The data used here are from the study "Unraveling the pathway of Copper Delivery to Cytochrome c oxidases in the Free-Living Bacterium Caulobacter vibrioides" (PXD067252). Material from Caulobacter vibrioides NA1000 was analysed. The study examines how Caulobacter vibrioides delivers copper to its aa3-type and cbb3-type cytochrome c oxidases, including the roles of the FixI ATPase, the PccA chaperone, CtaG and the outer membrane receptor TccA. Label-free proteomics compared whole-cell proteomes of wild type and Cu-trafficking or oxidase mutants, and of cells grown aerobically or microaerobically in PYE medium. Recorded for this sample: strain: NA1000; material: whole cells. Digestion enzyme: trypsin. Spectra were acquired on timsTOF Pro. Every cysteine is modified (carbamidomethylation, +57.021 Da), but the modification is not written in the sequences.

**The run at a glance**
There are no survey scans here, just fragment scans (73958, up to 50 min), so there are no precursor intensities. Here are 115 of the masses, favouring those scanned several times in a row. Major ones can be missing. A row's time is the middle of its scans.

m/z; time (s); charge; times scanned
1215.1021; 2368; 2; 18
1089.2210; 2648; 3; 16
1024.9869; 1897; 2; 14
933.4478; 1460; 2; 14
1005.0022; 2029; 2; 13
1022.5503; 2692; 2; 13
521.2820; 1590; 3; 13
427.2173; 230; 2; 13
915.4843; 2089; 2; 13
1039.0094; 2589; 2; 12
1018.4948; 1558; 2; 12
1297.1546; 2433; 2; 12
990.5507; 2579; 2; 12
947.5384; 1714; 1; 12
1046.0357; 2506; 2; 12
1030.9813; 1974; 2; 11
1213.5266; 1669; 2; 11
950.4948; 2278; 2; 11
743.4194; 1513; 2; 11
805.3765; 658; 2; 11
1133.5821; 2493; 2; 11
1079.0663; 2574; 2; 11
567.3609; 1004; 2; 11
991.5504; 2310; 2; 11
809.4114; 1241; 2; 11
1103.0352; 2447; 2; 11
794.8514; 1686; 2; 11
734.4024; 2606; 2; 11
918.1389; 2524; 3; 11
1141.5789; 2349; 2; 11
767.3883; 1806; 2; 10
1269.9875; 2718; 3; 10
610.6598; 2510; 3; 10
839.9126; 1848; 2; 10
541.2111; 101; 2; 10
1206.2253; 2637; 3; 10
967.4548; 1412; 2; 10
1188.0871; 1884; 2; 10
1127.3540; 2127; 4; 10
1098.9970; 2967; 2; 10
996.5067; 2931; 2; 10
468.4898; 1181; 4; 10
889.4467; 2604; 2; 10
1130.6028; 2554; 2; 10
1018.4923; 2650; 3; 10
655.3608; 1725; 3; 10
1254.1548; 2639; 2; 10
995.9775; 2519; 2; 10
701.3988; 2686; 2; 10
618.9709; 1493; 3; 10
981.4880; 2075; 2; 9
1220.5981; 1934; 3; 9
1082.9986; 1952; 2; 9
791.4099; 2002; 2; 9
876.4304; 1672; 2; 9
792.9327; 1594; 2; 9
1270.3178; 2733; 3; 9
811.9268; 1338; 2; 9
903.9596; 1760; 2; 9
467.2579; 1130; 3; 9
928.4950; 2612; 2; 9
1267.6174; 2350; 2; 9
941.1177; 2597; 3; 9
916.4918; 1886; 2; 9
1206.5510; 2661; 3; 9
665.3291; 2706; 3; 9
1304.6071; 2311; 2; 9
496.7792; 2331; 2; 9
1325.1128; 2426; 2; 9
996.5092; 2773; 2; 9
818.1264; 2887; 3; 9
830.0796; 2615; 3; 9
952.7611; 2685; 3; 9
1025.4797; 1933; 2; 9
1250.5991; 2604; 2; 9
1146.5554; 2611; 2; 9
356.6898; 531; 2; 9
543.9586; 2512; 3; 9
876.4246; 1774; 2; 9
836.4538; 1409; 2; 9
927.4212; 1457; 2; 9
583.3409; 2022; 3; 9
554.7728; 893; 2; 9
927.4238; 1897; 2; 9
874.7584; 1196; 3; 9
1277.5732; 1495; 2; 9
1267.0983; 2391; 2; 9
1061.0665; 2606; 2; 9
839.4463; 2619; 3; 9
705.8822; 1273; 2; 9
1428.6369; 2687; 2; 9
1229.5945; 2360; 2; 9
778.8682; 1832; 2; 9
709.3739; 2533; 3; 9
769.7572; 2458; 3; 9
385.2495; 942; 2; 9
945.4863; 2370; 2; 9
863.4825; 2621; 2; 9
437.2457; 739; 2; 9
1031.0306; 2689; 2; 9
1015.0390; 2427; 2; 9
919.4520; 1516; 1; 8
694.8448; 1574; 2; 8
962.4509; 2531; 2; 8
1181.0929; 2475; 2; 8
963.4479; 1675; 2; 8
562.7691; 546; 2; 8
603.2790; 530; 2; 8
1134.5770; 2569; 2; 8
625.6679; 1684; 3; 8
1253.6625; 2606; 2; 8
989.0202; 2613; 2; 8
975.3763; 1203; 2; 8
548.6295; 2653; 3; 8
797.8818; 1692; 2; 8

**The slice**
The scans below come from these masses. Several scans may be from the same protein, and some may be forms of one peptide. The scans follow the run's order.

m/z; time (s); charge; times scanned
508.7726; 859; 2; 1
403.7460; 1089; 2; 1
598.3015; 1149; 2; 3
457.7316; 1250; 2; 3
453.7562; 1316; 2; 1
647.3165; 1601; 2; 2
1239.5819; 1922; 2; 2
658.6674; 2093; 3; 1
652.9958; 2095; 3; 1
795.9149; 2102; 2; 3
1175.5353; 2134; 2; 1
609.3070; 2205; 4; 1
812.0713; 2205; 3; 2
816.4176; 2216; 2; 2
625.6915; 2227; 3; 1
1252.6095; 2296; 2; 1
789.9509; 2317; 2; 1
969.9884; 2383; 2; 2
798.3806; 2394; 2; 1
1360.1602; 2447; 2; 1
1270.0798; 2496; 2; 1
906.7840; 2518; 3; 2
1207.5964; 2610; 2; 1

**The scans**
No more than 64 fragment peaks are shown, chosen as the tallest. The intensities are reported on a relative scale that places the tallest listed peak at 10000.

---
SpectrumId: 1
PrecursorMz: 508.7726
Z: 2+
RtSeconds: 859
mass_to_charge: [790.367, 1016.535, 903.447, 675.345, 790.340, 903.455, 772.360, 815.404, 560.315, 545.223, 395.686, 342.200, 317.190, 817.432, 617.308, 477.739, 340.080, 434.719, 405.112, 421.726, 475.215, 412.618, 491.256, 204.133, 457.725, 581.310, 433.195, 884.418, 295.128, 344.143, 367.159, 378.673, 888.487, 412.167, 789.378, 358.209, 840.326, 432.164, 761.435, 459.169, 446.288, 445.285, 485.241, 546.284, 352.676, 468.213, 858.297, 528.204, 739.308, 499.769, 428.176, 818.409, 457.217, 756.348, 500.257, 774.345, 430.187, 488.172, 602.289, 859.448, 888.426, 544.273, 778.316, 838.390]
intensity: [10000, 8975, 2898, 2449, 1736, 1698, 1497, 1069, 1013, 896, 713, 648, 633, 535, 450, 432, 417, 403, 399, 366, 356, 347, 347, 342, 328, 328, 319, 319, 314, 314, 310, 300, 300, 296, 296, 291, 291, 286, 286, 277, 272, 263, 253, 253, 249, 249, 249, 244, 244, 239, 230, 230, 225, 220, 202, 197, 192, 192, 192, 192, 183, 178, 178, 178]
Proposed peptide: LIDDDKAAR (firm, 99%)
Matched peaks: {"y3 +AAR": 317.190, "y4 +K": 445.285, "y5 +D": 560.315, "y6 +D": 675.345, "y7 +D": 790.367, "y7 2+": 395.686, "y8 +I": 903.455, "b3 +LID": 342.200, "y7-H2O": 772.360, "precursor-H2O 2+": 499.769, "precursor-NH3 2+": 500.257, "precursor": 1016.535, "int(IDD)": 344.143, "int(IDDD)": 459.169}

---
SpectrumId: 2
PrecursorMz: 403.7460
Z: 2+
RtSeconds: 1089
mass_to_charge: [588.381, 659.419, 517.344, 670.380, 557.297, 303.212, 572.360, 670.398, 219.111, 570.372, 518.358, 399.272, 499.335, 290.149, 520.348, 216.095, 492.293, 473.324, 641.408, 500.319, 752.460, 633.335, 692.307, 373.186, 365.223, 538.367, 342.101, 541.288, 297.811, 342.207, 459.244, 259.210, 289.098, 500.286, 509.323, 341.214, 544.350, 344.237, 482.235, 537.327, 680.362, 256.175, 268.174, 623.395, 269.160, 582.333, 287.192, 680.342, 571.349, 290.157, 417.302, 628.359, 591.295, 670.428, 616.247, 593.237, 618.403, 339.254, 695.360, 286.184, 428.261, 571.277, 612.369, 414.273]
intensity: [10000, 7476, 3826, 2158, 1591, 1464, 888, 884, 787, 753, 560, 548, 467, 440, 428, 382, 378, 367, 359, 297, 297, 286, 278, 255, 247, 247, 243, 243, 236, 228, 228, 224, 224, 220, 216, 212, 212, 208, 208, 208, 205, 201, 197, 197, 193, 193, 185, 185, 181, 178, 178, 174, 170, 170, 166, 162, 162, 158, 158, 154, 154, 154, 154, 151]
Proposed peptide: FAATLKR (firm, 99%)
Matched peaks: {"y2 +KR": 303.212, "y4 +TL": 517.344, "y5 +A": 588.381, "y6 +A": 659.419, "b2 +FA": 219.111, "b3 +A": 290.149, "y2-NH3": 286.184, "y3-NH3": 399.272, "y4-H2O": 499.335, "y4-NH3": 500.319, "y5-H2O": 570.372, "y5-NH3": 571.349, "y6-H2O": 641.408, "b4-H2O": 373.186, "int(ATLK)": 414.273}

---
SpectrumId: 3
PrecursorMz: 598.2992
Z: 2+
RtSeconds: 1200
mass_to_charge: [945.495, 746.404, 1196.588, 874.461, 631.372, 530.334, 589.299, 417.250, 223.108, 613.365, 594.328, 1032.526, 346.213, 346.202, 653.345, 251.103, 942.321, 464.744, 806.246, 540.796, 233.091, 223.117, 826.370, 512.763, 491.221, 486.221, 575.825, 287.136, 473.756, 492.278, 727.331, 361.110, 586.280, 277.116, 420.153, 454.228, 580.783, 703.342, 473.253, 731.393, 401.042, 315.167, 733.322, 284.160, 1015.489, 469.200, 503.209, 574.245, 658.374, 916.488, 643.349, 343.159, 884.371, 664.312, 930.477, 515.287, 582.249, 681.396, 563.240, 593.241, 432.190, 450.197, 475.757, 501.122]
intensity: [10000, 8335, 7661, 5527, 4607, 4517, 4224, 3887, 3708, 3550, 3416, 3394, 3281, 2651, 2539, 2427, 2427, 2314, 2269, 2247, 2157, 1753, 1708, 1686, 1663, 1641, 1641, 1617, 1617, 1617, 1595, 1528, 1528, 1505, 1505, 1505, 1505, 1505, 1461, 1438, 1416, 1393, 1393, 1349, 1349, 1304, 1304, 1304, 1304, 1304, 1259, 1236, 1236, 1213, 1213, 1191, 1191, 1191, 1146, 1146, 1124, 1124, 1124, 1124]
Proposed peptide: YSAQDTIAAQK (firm, 99%)
Matched peaks: {"y3 +AQK": 346.213, "y4 +A": 417.250, "y5 +I": 530.334, "y6 +T": 631.372, "y7 +D": 746.404, "y8 +Q": 874.461, "y9 +A": 945.495, "y9 2+": 473.253, "y10 +S": 1032.526, "b2 +YS": 251.103, "b4 +AQ": 450.197, "y6-H2O": 613.365, "y9-NH3 2+": 464.744, "y10-NH3": 1015.489, "b2-H2O": 233.091, "b4-H2O": 432.190, "a2": 223.108, "precursor-H2O 2+": 589.299, "int(SAQ)": 287.136, "y9 2+ isotope": 473.756}

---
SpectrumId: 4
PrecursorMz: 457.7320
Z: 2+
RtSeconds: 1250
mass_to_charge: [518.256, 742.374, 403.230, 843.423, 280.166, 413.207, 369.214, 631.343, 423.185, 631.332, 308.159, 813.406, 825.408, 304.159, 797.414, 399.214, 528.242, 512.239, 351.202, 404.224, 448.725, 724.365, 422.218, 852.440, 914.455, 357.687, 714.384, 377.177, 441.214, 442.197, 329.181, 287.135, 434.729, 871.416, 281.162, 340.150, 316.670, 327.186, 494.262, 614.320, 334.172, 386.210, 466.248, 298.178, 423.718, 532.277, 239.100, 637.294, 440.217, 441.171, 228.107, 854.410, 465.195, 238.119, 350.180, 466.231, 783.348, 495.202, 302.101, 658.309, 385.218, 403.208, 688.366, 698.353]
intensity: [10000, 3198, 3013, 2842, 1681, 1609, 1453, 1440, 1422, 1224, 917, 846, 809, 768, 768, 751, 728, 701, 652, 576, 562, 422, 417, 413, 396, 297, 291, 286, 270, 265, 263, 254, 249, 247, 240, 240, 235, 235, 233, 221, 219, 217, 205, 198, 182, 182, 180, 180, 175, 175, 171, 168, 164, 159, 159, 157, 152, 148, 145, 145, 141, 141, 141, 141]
Proposed peptide: ELGPDDIR (fair, 65%) / other (speculative, 35%)
Matched peaks: {"y3 +DIR": 403.230, "y4 +D": 518.256, "y5 2+ +P": 308.159, "b5": 512.239, "y3-H2O": 385.218, "y3-NH3": 386.210, "precursor-H2O 2+": 448.725, "precursor": 914.455}

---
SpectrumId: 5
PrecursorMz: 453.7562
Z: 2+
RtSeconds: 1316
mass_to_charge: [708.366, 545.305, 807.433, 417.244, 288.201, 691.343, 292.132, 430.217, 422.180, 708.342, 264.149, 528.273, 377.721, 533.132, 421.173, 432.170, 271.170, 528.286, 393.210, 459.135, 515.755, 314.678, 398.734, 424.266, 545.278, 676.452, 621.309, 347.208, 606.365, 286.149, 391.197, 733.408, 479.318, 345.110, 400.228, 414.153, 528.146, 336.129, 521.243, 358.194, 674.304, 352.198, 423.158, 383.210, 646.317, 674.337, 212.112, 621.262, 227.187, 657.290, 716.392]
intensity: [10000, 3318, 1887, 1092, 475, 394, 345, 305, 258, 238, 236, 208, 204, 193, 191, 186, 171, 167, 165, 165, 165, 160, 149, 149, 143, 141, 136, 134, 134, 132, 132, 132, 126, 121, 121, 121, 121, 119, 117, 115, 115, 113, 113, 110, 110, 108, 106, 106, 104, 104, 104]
Proposed peptide: VVYQEIR (firm, 99%)
Matched peaks: {"y2 +IR": 288.201, "y3 +E": 417.244, "y4 +Q": 545.305, "y5 +Y": 708.366, "y6 +V": 807.433, "y4-NH3": 528.273, "y4-H2O 2+": 264.149, "y5-NH3": 691.343, "int(VYQ)": 391.197, "int(YQE)": 421.173}

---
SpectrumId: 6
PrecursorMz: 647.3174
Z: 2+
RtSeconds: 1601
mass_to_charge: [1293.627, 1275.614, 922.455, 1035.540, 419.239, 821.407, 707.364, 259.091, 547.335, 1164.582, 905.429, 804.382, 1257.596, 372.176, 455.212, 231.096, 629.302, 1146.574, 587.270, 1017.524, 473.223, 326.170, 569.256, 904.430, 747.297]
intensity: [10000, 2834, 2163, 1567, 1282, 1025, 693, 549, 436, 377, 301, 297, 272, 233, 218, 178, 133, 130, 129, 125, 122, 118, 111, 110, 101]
Proposed peptide: no reliable match

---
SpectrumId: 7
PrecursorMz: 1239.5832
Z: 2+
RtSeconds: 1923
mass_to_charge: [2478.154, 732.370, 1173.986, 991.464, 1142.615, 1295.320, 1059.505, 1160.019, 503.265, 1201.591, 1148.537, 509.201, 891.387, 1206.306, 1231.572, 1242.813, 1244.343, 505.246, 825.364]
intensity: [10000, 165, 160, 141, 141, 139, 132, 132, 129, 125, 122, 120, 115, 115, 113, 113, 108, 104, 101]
Proposed peptide: KDFGGEDAAVSAAEAAPQPYNDVR (tentative, 60%) / other (tentative, 40%)
Matched peaks: {"y4": 503.265, "y9": 1059.505, "b5": 505.246, "b9": 891.387, "b12 +VSA": 1148.537}

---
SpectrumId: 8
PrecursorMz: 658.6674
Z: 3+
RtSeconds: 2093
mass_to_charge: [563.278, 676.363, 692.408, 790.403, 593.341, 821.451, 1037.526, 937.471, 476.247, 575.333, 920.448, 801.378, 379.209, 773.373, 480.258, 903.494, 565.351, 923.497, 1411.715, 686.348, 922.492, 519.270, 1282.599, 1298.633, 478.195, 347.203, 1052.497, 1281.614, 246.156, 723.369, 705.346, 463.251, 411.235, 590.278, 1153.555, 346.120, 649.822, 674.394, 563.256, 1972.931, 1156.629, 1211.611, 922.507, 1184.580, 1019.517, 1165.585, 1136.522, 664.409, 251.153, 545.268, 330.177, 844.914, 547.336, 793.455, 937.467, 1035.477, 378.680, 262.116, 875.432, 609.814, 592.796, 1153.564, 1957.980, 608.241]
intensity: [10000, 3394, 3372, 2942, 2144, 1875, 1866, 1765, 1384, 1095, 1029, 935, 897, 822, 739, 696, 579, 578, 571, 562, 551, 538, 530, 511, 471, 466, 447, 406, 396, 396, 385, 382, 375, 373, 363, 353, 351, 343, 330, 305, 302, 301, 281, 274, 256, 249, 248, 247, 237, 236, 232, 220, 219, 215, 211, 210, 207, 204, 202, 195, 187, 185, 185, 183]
Proposed peptide: IHQTLVETDFNISETAR (firm, 98%)
Matched peaks: {"y2 +AR": 246.156, "y3 +T": 347.203, "y4 +E": 476.247, "y5 +S": 563.278, "y6 +I": 676.363, "y7 +N": 790.403, "y8 +F": 937.471, "y9 +D": 1052.497, "y10 +T": 1153.555, "y11 +E": 1282.599, "b2 +IH": 251.153, "b3 +Q": 379.209, "b4 +T": 480.258, "b5 +L": 593.341, "b6 +V": 692.408, "b7 +E": 821.451, "b7 2+": 411.235, "b8 +T": 922.492, "b9 +D": 1037.526, "b9 2+": 519.270, "b10 +F": 1184.580, "b10 2+": 592.796, "b11 +N": 1298.633, "b11 2+": 649.822, "b12 +I": 1411.715, "y3-NH3": 330.177, "y5-H2O": 545.268, "y7-NH3": 773.373, "y8-NH3": 920.448, "y9-NH3": 1035.477, "y10-NH3": 1136.522, "b5-H2O": 575.333, "b6-H2O": 674.394, "b9-H2O": 1019.517, "b11-NH3": 1281.614, "a6": 664.409, "a7": 793.455, "int(FN)": 262.116, "int(TDFN)": 478.195, "b8 isotope": 923.497}

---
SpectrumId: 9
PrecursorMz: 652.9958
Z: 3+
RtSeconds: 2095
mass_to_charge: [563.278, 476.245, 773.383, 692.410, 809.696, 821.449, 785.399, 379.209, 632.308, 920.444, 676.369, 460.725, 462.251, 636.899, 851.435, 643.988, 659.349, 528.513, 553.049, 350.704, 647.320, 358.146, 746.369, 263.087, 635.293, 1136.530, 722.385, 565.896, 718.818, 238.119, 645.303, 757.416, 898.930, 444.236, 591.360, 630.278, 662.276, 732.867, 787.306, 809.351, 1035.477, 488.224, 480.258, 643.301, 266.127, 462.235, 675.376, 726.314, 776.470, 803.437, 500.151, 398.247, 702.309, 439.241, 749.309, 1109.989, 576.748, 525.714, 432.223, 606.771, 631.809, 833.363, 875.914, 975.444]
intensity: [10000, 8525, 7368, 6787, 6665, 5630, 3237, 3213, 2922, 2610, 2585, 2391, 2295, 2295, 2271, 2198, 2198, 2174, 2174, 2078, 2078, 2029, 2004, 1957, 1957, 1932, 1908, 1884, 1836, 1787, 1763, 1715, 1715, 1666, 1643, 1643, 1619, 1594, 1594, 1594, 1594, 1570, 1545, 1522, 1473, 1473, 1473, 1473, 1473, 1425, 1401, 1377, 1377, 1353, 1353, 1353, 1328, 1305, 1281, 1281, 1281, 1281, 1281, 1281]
Relative to scan 8, this peptide measures about 17.01 Da lighter. Recurring here: that scan's b3, b4, b6, b7, y4, y5 and y6. Moved by the same mass: that scan's y7 to 773.383, y8 to 920.444, y9 to 1035.477, y10 to 1136.530.
Proposed peptide: IHQTLVETDFN[-17.0265]ISETAR (fair, 75%) / other (speculative, 25%)
Matched peaks: {"y4": 476.245, "y5 +S": 563.278, "y6 +I": 676.369, "y7 +N[-17.0265]": 773.383, "y8 +F": 920.444, "y8 2+": 460.725, "y9 +D": 1035.477, "y10 +T": 1136.530, "b3 +IHQ": 379.209, "b4 +T": 480.258, "b6 +LV": 692.410, "b7 +E": 821.449, "b4-H2O": 462.251, "b6-NH3": 675.376, "b7-H2O": 803.437, "b11-H2O 2+": 632.308, "b13-NH3 2+": 732.867, "precursor-NH3 3+": 647.320, "int(HQ)": 266.127}

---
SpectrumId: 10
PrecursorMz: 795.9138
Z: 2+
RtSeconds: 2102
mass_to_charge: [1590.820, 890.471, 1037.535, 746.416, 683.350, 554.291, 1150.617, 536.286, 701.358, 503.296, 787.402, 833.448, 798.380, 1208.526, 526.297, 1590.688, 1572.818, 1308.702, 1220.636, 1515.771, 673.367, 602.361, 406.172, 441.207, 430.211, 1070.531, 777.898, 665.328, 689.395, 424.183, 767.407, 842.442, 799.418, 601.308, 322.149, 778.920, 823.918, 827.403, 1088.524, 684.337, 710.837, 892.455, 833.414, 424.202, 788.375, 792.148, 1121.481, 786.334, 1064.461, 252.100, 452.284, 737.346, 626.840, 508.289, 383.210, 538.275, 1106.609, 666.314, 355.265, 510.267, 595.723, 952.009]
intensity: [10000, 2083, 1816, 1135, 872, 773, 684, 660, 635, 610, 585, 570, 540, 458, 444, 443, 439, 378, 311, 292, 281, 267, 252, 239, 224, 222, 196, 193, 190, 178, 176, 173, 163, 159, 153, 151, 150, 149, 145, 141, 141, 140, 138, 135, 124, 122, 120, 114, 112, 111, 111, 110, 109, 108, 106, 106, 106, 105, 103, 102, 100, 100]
Proposed peptide: GPQGTLFGSGSVGGTIR (firm, 99%)
Matched peaks: {"y5": 503.296, "y6 +V": 602.361, "y7 +S": 689.395, "y8 +G": 746.416, "y9 +S": 833.448, "y10 +G": 890.471, "y11 +F": 1037.535, "y12 +L": 1150.617, "y14 +GT": 1308.702, "y16 2+ +PQ": 767.407, "b5": 441.207, "b6 +L": 554.291, "b7 +F": 701.358, "b12": 1088.524, "y11-H2O 2+": 510.267, "y16-H2O": 1515.771, "b4-H2O": 322.149, "b5-NH3": 424.183, "b6-H2O": 536.286, "b7-H2O": 683.350, "b7-NH3": 684.337, "b9-H2O": 827.403, "b12-H2O": 1070.531, "a6": 526.297, "a7": 673.367, "precursor-NH3 2+": 787.402, "precursor": 1590.820}

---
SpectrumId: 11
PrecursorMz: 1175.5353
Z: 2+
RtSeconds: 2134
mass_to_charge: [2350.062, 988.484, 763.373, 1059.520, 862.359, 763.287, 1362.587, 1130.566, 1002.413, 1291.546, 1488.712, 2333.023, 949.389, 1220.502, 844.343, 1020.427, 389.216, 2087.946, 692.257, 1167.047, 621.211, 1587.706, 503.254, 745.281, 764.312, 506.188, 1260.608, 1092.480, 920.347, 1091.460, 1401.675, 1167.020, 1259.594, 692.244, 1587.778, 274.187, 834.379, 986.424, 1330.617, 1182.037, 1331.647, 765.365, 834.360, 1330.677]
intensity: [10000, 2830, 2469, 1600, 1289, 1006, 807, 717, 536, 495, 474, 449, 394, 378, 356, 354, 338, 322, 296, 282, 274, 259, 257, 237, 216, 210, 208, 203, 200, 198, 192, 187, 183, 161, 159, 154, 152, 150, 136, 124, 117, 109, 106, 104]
Proposed peptide: DFGGEDAAVSAAEAAPQPYNDVR (firm, 99%)
Matched peaks: {"y2 +VR": 274.187, "y3 +D": 389.216, "y4 +N": 503.254, "y6 +PY": 763.373, "y8 +PQ": 988.484, "y9 +A": 1059.520, "y10 +A": 1130.566, "y11 +E": 1259.594, "y12 +A": 1330.617, "y13 +A": 1401.675, "y14 +S": 1488.712, "y15 +V": 1587.778, "y21": 2087.946, "b5": 506.188, "b6 +D": 621.211, "b7 +A": 692.257, "b8 +A": 763.287, "b9 +V": 862.359, "b10 +S": 949.389, "b11 +A": 1020.427, "b12 +A": 1091.460, "b13 +E": 1220.502, "b14 +A": 1291.546, "b15 +A": 1362.587, "b17 +PQ": 1587.706, "b8-H2O": 745.281, "b9-H2O": 844.343, "b11-H2O": 1002.413, "a9": 834.360, "precursor-NH3 2+": 1167.020, "precursor": 2350.062, "y11 isotope": 1260.608}

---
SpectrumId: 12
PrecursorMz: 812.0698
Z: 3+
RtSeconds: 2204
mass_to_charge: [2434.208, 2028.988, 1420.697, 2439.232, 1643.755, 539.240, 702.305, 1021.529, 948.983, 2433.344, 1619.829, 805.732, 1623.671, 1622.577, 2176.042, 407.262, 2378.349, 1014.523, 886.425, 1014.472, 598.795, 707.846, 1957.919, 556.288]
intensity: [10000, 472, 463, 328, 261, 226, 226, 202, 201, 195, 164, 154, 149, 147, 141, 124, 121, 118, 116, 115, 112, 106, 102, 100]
Proposed peptide: LGACHYLAKPSNTDDIEAAFLK (good, 90%)
Matched peaks: {"y3 +FLK": 407.262, "y9": 1021.529, "y13": 1420.697, "y15 +AK": 1619.829, "b5": 539.240, "b6 +Y": 702.305, "b8 +LA": 886.425, "b9 +K": 1014.523, "b10 2+ +P": 556.288, "b15": 1643.755, "b19 2+": 1014.472, "y19-NH3": 2176.042, "precursor": 2434.208}

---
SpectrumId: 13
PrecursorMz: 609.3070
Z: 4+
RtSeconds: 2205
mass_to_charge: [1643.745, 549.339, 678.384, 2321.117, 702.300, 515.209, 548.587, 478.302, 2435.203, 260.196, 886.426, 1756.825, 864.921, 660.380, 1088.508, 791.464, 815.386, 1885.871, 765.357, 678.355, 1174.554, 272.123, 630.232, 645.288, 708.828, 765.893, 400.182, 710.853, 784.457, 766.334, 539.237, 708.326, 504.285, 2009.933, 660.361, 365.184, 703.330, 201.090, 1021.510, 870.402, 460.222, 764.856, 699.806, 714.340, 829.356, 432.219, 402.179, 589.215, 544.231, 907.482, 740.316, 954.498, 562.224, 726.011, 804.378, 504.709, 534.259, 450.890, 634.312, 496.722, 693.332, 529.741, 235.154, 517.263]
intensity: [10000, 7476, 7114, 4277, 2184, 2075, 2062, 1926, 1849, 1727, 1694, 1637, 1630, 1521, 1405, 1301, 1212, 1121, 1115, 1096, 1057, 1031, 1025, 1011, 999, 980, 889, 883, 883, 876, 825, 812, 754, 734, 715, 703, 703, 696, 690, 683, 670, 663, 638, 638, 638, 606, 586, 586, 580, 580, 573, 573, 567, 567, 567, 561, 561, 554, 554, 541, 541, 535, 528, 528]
Same neutral mass as scan 12, in a different charge state and at about the same time. Recurring here: scan 12's b5, b6, b8, b15 and y9.
Proposed peptide: LGACHYLAKPSNTDDIEAAFLK (firm, 99%)
Matched peaks: {"y2 +LK": 260.196, "y4 +AF": 478.302, "y5 +A": 549.339, "y6 +E": 678.384, "y7 +I": 791.464, "y9 +DD": 1021.510, "y13 2+": 710.853, "y18 3+": 678.355, "y21 +GAC": 2321.117, "b4": 402.179, "b5 +H": 539.237, "b6 +Y": 702.300, "b7 +L": 815.386, "b8 +A": 886.426, "b14 2+": 764.856, "b15 +D": 1643.745, "b15 3+": 548.587, "b16 +I": 1756.825, "b17 +E": 1885.871, "y14-H2O 2+": 765.893, "b16-NH3 2+": 870.402, "b19-H2O": 2009.933, "int(EAA)": 272.123, "int(PSNT)": 400.182, "int(PSNTD)": 515.209, "int(PSNTDD)": 630.232, "b14 2+ isotope": 765.357}

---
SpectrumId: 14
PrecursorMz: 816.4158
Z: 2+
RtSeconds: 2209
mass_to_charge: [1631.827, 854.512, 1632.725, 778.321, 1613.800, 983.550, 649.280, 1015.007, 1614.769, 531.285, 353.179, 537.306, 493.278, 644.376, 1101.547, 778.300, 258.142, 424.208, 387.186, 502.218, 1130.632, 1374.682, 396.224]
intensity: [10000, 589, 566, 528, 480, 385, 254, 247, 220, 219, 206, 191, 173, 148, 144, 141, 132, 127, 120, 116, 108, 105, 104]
Proposed peptide: KEEDFEPLIEINR (firm, 99%)
Matched peaks: {"y4": 531.285, "y5 +I": 644.376, "y7 +PL": 854.512, "y8 +E": 983.550, "y9 +F": 1130.632, "y11 +ED": 1374.682, "b2 +KE": 258.142, "b3 +E": 387.186, "b4 +D": 502.218, "b5 +F": 649.280, "b6 +E": 778.321, "b9 +PLI": 1101.547, "precursor": 1631.827}

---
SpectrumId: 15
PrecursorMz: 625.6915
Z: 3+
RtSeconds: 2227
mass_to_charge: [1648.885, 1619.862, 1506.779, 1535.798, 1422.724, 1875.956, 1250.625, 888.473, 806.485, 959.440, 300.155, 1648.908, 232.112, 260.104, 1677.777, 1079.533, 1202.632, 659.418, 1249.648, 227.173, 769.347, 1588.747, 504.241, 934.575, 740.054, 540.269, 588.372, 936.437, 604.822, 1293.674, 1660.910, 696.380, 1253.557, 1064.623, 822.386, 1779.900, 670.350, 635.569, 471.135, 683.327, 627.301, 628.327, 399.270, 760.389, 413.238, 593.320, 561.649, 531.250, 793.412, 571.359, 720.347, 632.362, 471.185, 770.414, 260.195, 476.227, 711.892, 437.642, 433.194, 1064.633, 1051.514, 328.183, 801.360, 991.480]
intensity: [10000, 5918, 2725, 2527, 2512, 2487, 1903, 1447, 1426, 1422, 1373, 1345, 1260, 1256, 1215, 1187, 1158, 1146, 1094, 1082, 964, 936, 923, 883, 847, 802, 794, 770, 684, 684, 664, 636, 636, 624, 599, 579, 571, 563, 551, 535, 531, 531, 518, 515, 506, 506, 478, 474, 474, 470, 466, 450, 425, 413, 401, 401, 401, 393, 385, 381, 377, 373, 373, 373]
Proposed peptide: LILIEDDEKFAATLKR (firm, 99%)
Matched peaks: {"y6": 659.418, "y7 +F": 806.485, "y8 +K": 934.575, "y11 +DDE": 1293.674, "y12 +E": 1422.724, "y13 +I": 1535.798, "y14 +L": 1648.885, "b2 +LI": 227.173, "y3-NH3": 399.270, "y5-NH3": 571.359}

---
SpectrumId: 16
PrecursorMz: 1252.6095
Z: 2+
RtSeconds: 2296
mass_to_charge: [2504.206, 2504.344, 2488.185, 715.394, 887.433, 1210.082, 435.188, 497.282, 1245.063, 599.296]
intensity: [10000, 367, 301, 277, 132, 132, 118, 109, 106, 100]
Proposed peptide: LGVSEGTFEANANLVDGDAFGGHVK (speculative, 30%) / IGVSEGTFEANANLVDGDAFGGHVK (speculative, 30%) / other (tentative, 40%)
Matched peaks, assuming the first: {"y5": 497.282, "y7 +AF": 715.394, "y9 +GD": 887.433, "y12-NH3 2+": 599.296, "precursor": 2504.206}

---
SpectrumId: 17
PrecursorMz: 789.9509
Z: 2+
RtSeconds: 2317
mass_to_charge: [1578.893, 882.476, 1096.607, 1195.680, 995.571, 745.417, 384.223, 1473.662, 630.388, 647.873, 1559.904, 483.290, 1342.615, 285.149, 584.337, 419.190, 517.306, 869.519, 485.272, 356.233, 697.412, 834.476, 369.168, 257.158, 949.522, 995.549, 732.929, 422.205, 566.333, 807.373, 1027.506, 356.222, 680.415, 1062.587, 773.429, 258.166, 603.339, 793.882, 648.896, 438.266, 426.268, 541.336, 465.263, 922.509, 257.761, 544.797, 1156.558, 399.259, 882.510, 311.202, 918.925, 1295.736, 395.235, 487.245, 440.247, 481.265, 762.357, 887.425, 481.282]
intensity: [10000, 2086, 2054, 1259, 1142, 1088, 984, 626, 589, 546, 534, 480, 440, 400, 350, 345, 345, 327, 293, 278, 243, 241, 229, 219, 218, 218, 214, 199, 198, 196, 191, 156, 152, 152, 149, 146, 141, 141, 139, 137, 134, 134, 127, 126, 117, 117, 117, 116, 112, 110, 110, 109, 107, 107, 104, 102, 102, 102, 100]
Proposed peptide: GGAVVVTLHDLSLAAR (firm, 99%)
Matched peaks: {"y5": 517.306, "y6 +L": 630.388, "y7 +D": 745.417, "y8 +H": 882.476, "y9 +L": 995.571, "y10 +T": 1096.607, "y11 +V": 1195.680, "y12 2+ +V": 647.873, "y14 2+ +AV": 732.929, "b5": 384.223, "b6 +V": 483.290, "b7 +T": 584.337, "b8 +L": 697.412, "b9 +H": 834.476, "b11 +DL": 1062.587, "b7-H2O": 566.333, "precursor": 1578.893, "int(VVVT)": 399.259}

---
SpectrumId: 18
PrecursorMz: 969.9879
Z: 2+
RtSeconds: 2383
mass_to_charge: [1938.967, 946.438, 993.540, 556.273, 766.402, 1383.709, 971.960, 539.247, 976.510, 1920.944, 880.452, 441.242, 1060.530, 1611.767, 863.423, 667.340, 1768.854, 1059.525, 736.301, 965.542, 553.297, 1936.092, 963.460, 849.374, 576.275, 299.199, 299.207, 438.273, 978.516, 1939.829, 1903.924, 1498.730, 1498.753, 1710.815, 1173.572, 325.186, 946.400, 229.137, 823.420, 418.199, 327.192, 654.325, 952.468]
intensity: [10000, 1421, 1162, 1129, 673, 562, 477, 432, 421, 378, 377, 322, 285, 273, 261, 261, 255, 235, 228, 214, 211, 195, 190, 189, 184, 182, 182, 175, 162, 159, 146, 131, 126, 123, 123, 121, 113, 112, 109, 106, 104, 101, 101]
Proposed peptide: LGGVNDPLNIPLCSAQDR (tentative, 50%) / LGGVNDPLNLPLCSAQDR (tentative, 50%)
Matched peaks, assuming the first: {"y3 +QDR": 418.199, "y5 +SA": 576.275, "y6 +C": 736.301, "y7 +L": 849.374, "y8 +P": 946.438, "y9 +I": 1059.525, "y10 +N": 1173.572, "y12 +PL": 1383.709, "y13 +D": 1498.730, "y16 +GVN": 1768.854, "b5": 441.242, "b6 +D": 556.273, "b8 +PL": 766.402, "b9 +N": 880.452, "b10 +I": 993.540, "b6-NH3": 539.247, "b9-NH3": 863.423, "b10-NH3": 976.510, "a10": 965.542, "precursor": 1938.967, "int(PLN)": 325.186, "int(PLNI)": 438.273, "y9 isotope": 1060.530}

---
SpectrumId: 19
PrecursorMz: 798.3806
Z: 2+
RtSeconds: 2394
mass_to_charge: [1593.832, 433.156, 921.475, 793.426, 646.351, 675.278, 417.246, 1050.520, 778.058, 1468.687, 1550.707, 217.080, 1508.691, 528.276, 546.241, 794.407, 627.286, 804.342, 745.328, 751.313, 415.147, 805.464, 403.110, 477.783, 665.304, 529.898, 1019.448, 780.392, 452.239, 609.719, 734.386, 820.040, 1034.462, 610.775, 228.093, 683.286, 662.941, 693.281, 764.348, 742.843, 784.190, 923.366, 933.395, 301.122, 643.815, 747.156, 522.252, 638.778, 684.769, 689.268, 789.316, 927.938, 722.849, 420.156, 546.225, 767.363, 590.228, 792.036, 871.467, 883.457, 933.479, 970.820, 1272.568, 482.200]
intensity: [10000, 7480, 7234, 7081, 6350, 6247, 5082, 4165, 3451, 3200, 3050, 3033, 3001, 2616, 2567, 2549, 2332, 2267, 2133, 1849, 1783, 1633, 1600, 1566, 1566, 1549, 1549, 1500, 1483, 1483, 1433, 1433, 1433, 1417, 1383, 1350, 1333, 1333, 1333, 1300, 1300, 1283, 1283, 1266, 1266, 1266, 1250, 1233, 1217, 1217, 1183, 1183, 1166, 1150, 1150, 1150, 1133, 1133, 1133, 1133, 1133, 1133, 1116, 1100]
Proposed peptide: DTTDLEQFTQELR (firm, 99%)
Matched peaks: {"y3 +ELR": 417.246, "y5 +TQ": 646.351, "y6 +F": 793.426, "y7 +Q": 921.475, "y8 +E": 1050.520, "b2 +DT": 217.080, "b4 +TD": 433.156, "b5 +L": 546.241, "b6 +E": 675.278, "y4-NH3": 528.276, "y7-H2O 2+": 452.239, "b4-H2O": 415.147, "b8-NH3": 933.395}

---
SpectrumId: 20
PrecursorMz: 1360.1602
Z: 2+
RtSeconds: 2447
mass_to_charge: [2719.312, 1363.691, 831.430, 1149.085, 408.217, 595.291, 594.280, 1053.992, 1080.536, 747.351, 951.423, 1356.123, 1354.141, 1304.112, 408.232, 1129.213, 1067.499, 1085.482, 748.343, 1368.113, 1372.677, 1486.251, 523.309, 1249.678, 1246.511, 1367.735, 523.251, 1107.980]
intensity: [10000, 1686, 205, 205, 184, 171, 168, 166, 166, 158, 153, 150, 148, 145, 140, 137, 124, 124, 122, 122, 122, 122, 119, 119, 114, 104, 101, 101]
Proposed peptide: LPTTGYDTYTDAVLGAGTSAAVAN[+0.9840]GFGK (tentative, 55%) / other (tentative, 45%)
Matched peaks: {"y4": 408.217, "y5 +N[+0.9840]": 523.251, "y6 +A": 594.280, "y12": 1080.536, "b7": 748.343, "y8-NH3": 747.351}

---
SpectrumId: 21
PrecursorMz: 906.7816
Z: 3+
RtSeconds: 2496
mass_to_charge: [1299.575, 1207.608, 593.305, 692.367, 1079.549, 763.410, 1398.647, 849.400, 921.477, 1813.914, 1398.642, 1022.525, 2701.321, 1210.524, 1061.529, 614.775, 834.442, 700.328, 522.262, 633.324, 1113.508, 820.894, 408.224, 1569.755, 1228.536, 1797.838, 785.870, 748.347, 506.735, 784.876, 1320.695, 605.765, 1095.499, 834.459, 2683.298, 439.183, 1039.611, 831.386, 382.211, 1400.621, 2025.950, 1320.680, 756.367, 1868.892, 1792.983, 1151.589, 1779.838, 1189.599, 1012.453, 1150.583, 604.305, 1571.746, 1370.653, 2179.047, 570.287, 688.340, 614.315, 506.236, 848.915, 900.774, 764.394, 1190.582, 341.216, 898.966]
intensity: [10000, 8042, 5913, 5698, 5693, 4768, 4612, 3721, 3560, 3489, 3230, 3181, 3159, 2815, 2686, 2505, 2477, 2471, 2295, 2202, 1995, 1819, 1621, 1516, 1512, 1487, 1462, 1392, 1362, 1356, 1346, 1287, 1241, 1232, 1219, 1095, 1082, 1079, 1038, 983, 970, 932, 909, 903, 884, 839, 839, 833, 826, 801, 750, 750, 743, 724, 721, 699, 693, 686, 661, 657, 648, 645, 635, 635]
Proposed peptide: LPTTGYDTYTDAVLGAGTSAAVANGFGK (firm, 98%)
Matched peaks: {"y4": 408.224, "y5 +N": 522.262, "y6 +A": 593.305, "y7 +V": 692.367, "y8 +A": 763.410, "y8 2+": 382.211, "y9 +A": 834.442, "y10 +S": 921.477, "y11 +T": 1022.525, "y12 +G": 1079.549, "y13 +A": 1150.583, "y14 +G": 1207.608, "y14 2+": 604.305, "y15 +L": 1320.695, "b6": 633.324, "b7 +D": 748.347, "b8 +T": 849.400, "b9 +Y": 1012.453, "b10 +T": 1113.508, "b11 +D": 1228.536, "b12 +A": 1299.575, "b13 +V": 1398.642, "b18": 1797.838, "y12-H2O": 1061.529, "y14-H2O": 1189.599, "y14-NH3": 1190.582, "b8-H2O": 831.386, "b10-H2O": 1095.499, "b11-H2O": 1210.524, "b18-H2O": 1779.838, "b23-H2O": 2179.047, "a13": 1370.653, "precursor-H2O 3+": 900.774, "int(AVLG)": 341.216, "y13 isotope": 1151.589}

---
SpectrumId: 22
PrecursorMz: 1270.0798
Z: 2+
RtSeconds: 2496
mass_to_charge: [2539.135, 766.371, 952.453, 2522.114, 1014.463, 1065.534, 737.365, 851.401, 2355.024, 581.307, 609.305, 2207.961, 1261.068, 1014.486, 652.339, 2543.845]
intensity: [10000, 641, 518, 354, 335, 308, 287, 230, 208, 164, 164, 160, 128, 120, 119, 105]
Proposed peptide: AIFGGYQNYDDETLWNYEGGVK (good, 90%)
Matched peaks: {"y6": 652.339, "y7 +N": 766.371, "y8 +W": 952.453, "y9 +L": 1065.534, "y19": 2207.961, "y20 +F": 2355.024, "b6": 609.305, "b7 +Q": 737.365, "b8 +N": 851.401, "b9 +Y": 1014.463, "a6": 581.307, "precursor-H2O 2+": 1261.068, "precursor": 2539.135}

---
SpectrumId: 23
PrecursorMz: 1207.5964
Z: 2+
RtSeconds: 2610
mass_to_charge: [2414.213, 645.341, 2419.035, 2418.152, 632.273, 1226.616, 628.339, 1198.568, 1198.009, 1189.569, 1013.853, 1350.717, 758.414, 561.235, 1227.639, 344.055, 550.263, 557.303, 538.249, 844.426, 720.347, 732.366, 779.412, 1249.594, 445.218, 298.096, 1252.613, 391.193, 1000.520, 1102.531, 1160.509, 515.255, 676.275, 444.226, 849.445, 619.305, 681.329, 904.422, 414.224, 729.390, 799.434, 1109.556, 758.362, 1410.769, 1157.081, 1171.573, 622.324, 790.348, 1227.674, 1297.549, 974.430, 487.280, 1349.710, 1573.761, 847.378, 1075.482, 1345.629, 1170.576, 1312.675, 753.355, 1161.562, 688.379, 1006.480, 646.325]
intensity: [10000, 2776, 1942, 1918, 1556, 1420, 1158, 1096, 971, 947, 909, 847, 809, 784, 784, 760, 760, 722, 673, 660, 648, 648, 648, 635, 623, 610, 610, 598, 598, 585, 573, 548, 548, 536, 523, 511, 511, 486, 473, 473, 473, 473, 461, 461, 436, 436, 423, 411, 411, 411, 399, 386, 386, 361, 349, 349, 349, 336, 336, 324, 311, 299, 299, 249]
Proposed peptide: VWSALATDCALPENQLPMELR (firm, 99%)
Matched peaks: {"y5": 645.341, "y6 +L": 758.414, "y8 +NQ": 1000.520, "y10 +PE": 1226.616, "y12 +AL": 1410.769, "b4": 444.226, "b5 +L": 557.303, "b6 +A": 628.339, "b7 +T": 729.390, "b8 +D": 844.426, "b10 +CA": 1075.482, "b11-H2O": 1170.576, "precursor-H2O 2+": 1198.568, "b11-H2O isotope": 1171.573}

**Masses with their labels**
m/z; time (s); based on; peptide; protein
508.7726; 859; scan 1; LIDDDKAAR; Uncharacterized protein (A0A0H3CC34)
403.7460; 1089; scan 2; FAATLKR; Two-component response regulator protein (A0A0H3C8Y0)
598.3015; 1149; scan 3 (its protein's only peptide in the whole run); YSAQDTIAAQK; Urea carboxylase-associated protein 1 (A0A0H3C922) (rests on one peptide)
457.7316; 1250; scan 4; ELGPDDIR (uncertain); xylB, if the peptide is right
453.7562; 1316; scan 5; VVYQEIR; TonB-dependent receptor (A0A0H3CDQ6)
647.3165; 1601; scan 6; not assigned; -
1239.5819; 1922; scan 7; KDFGGEDAAVSAAEAAPQPYNDVR (uncertain); Uncharacterized protein (A0A0H3CC34), if the peptide is right
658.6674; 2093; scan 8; IHQTLVETDFNISETAR; Two-component response regulator protein (A0A0H3C8Y0)
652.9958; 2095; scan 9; IHQTLVETDFN[-17.0265]ISETAR (uncertain); Two-component response regulator protein (A0A0H3C8Y0), if the peptide is right
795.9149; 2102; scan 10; GPQGTLFGSGSVGGTIR; TonB-dependent receptor (A0A0H3CDQ6)
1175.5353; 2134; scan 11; DFGGEDAAVSAAEAAPQPYNDVR; Uncharacterized protein (A0A0H3CC34)
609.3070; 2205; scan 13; LGACHYLAKPSNTDDIEAAFLK; Two-component response regulator protein (A0A0H3C8Y0)
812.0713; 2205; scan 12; LGACHYLAKPSNTDDIEAAFLK; Two-component response regulator protein (A0A0H3C8Y0)
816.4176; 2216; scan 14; KEEDFEPLIEINR; flaF
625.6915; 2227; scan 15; LILIEDDEKFAATLKR; Two-component response regulator protein (A0A0H3C8Y0)
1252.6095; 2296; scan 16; LGVSEGTFEANANLVDGDAFGGHVK (only a guess); TonB-dependent receptor (A0A0H3CDQ6), if the peptide is right
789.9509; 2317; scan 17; GGAVVVTLHDLSLAAR; FepC-type transporter protein (A0A0H3C7H8)
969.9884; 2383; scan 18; LGGVNDPLNIPLCSAQDR (I or L uncertain); TonB-dependent receptor (A0A0H3CDQ6)
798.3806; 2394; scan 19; DTTDLEQFTQELR; TonB-dependent receptor (A0A0H3CDQ6)
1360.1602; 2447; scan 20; LPTTGYDTYTDAVLGAGTSAAVAN[+0.9840]GFGK (uncertain); TonB-dependent receptor (A0A0H3CDQ6), if the peptide is right
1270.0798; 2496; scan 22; AIFGGYQNYDDETLWNYEGGVK; TonB-dependent receptor (A0A0H3CDQ6)
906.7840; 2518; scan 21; LPTTGYDTYTDAVLGAGTSAAVANGFGK; TonB-dependent receptor (A0A0H3CDQ6)
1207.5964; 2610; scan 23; VWSALATDCALPENQLPMELR; flaF

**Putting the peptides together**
- Scans 1 and 11: 2 peptides of Uncharacterized protein (CCNA_02436, A0A0H3CC34). These scans cover residues 2-10 and 32-54 of its 149 residues. Scan 7 may belong here too.
- Scans 2, 8, 12, 13 and 15: 4 peptides of Two-component response regulator protein (CCNA_01845, A0A0H3C8Y0). These scans cover residues 7-22, 97-118 and 142-158 of its 177 residues. Scan 9 may belong here too.
- Scans 5, 10, 18, 19, 21 and 22: 6 peptides of TonB-dependent receptor (CCNA_03574, A0A0H3CDQ6). These scans cover residues 155-171, 268-274, 376-388, 416-443 and 535-574 of its 800 residues. Scans 16 and 20 may belong here too.
- Scans 14 and 23: 2 peptides of Protein FlaF (flaF, P21295). These scans cover residues 37-57 and 77-89 of its 102 residues.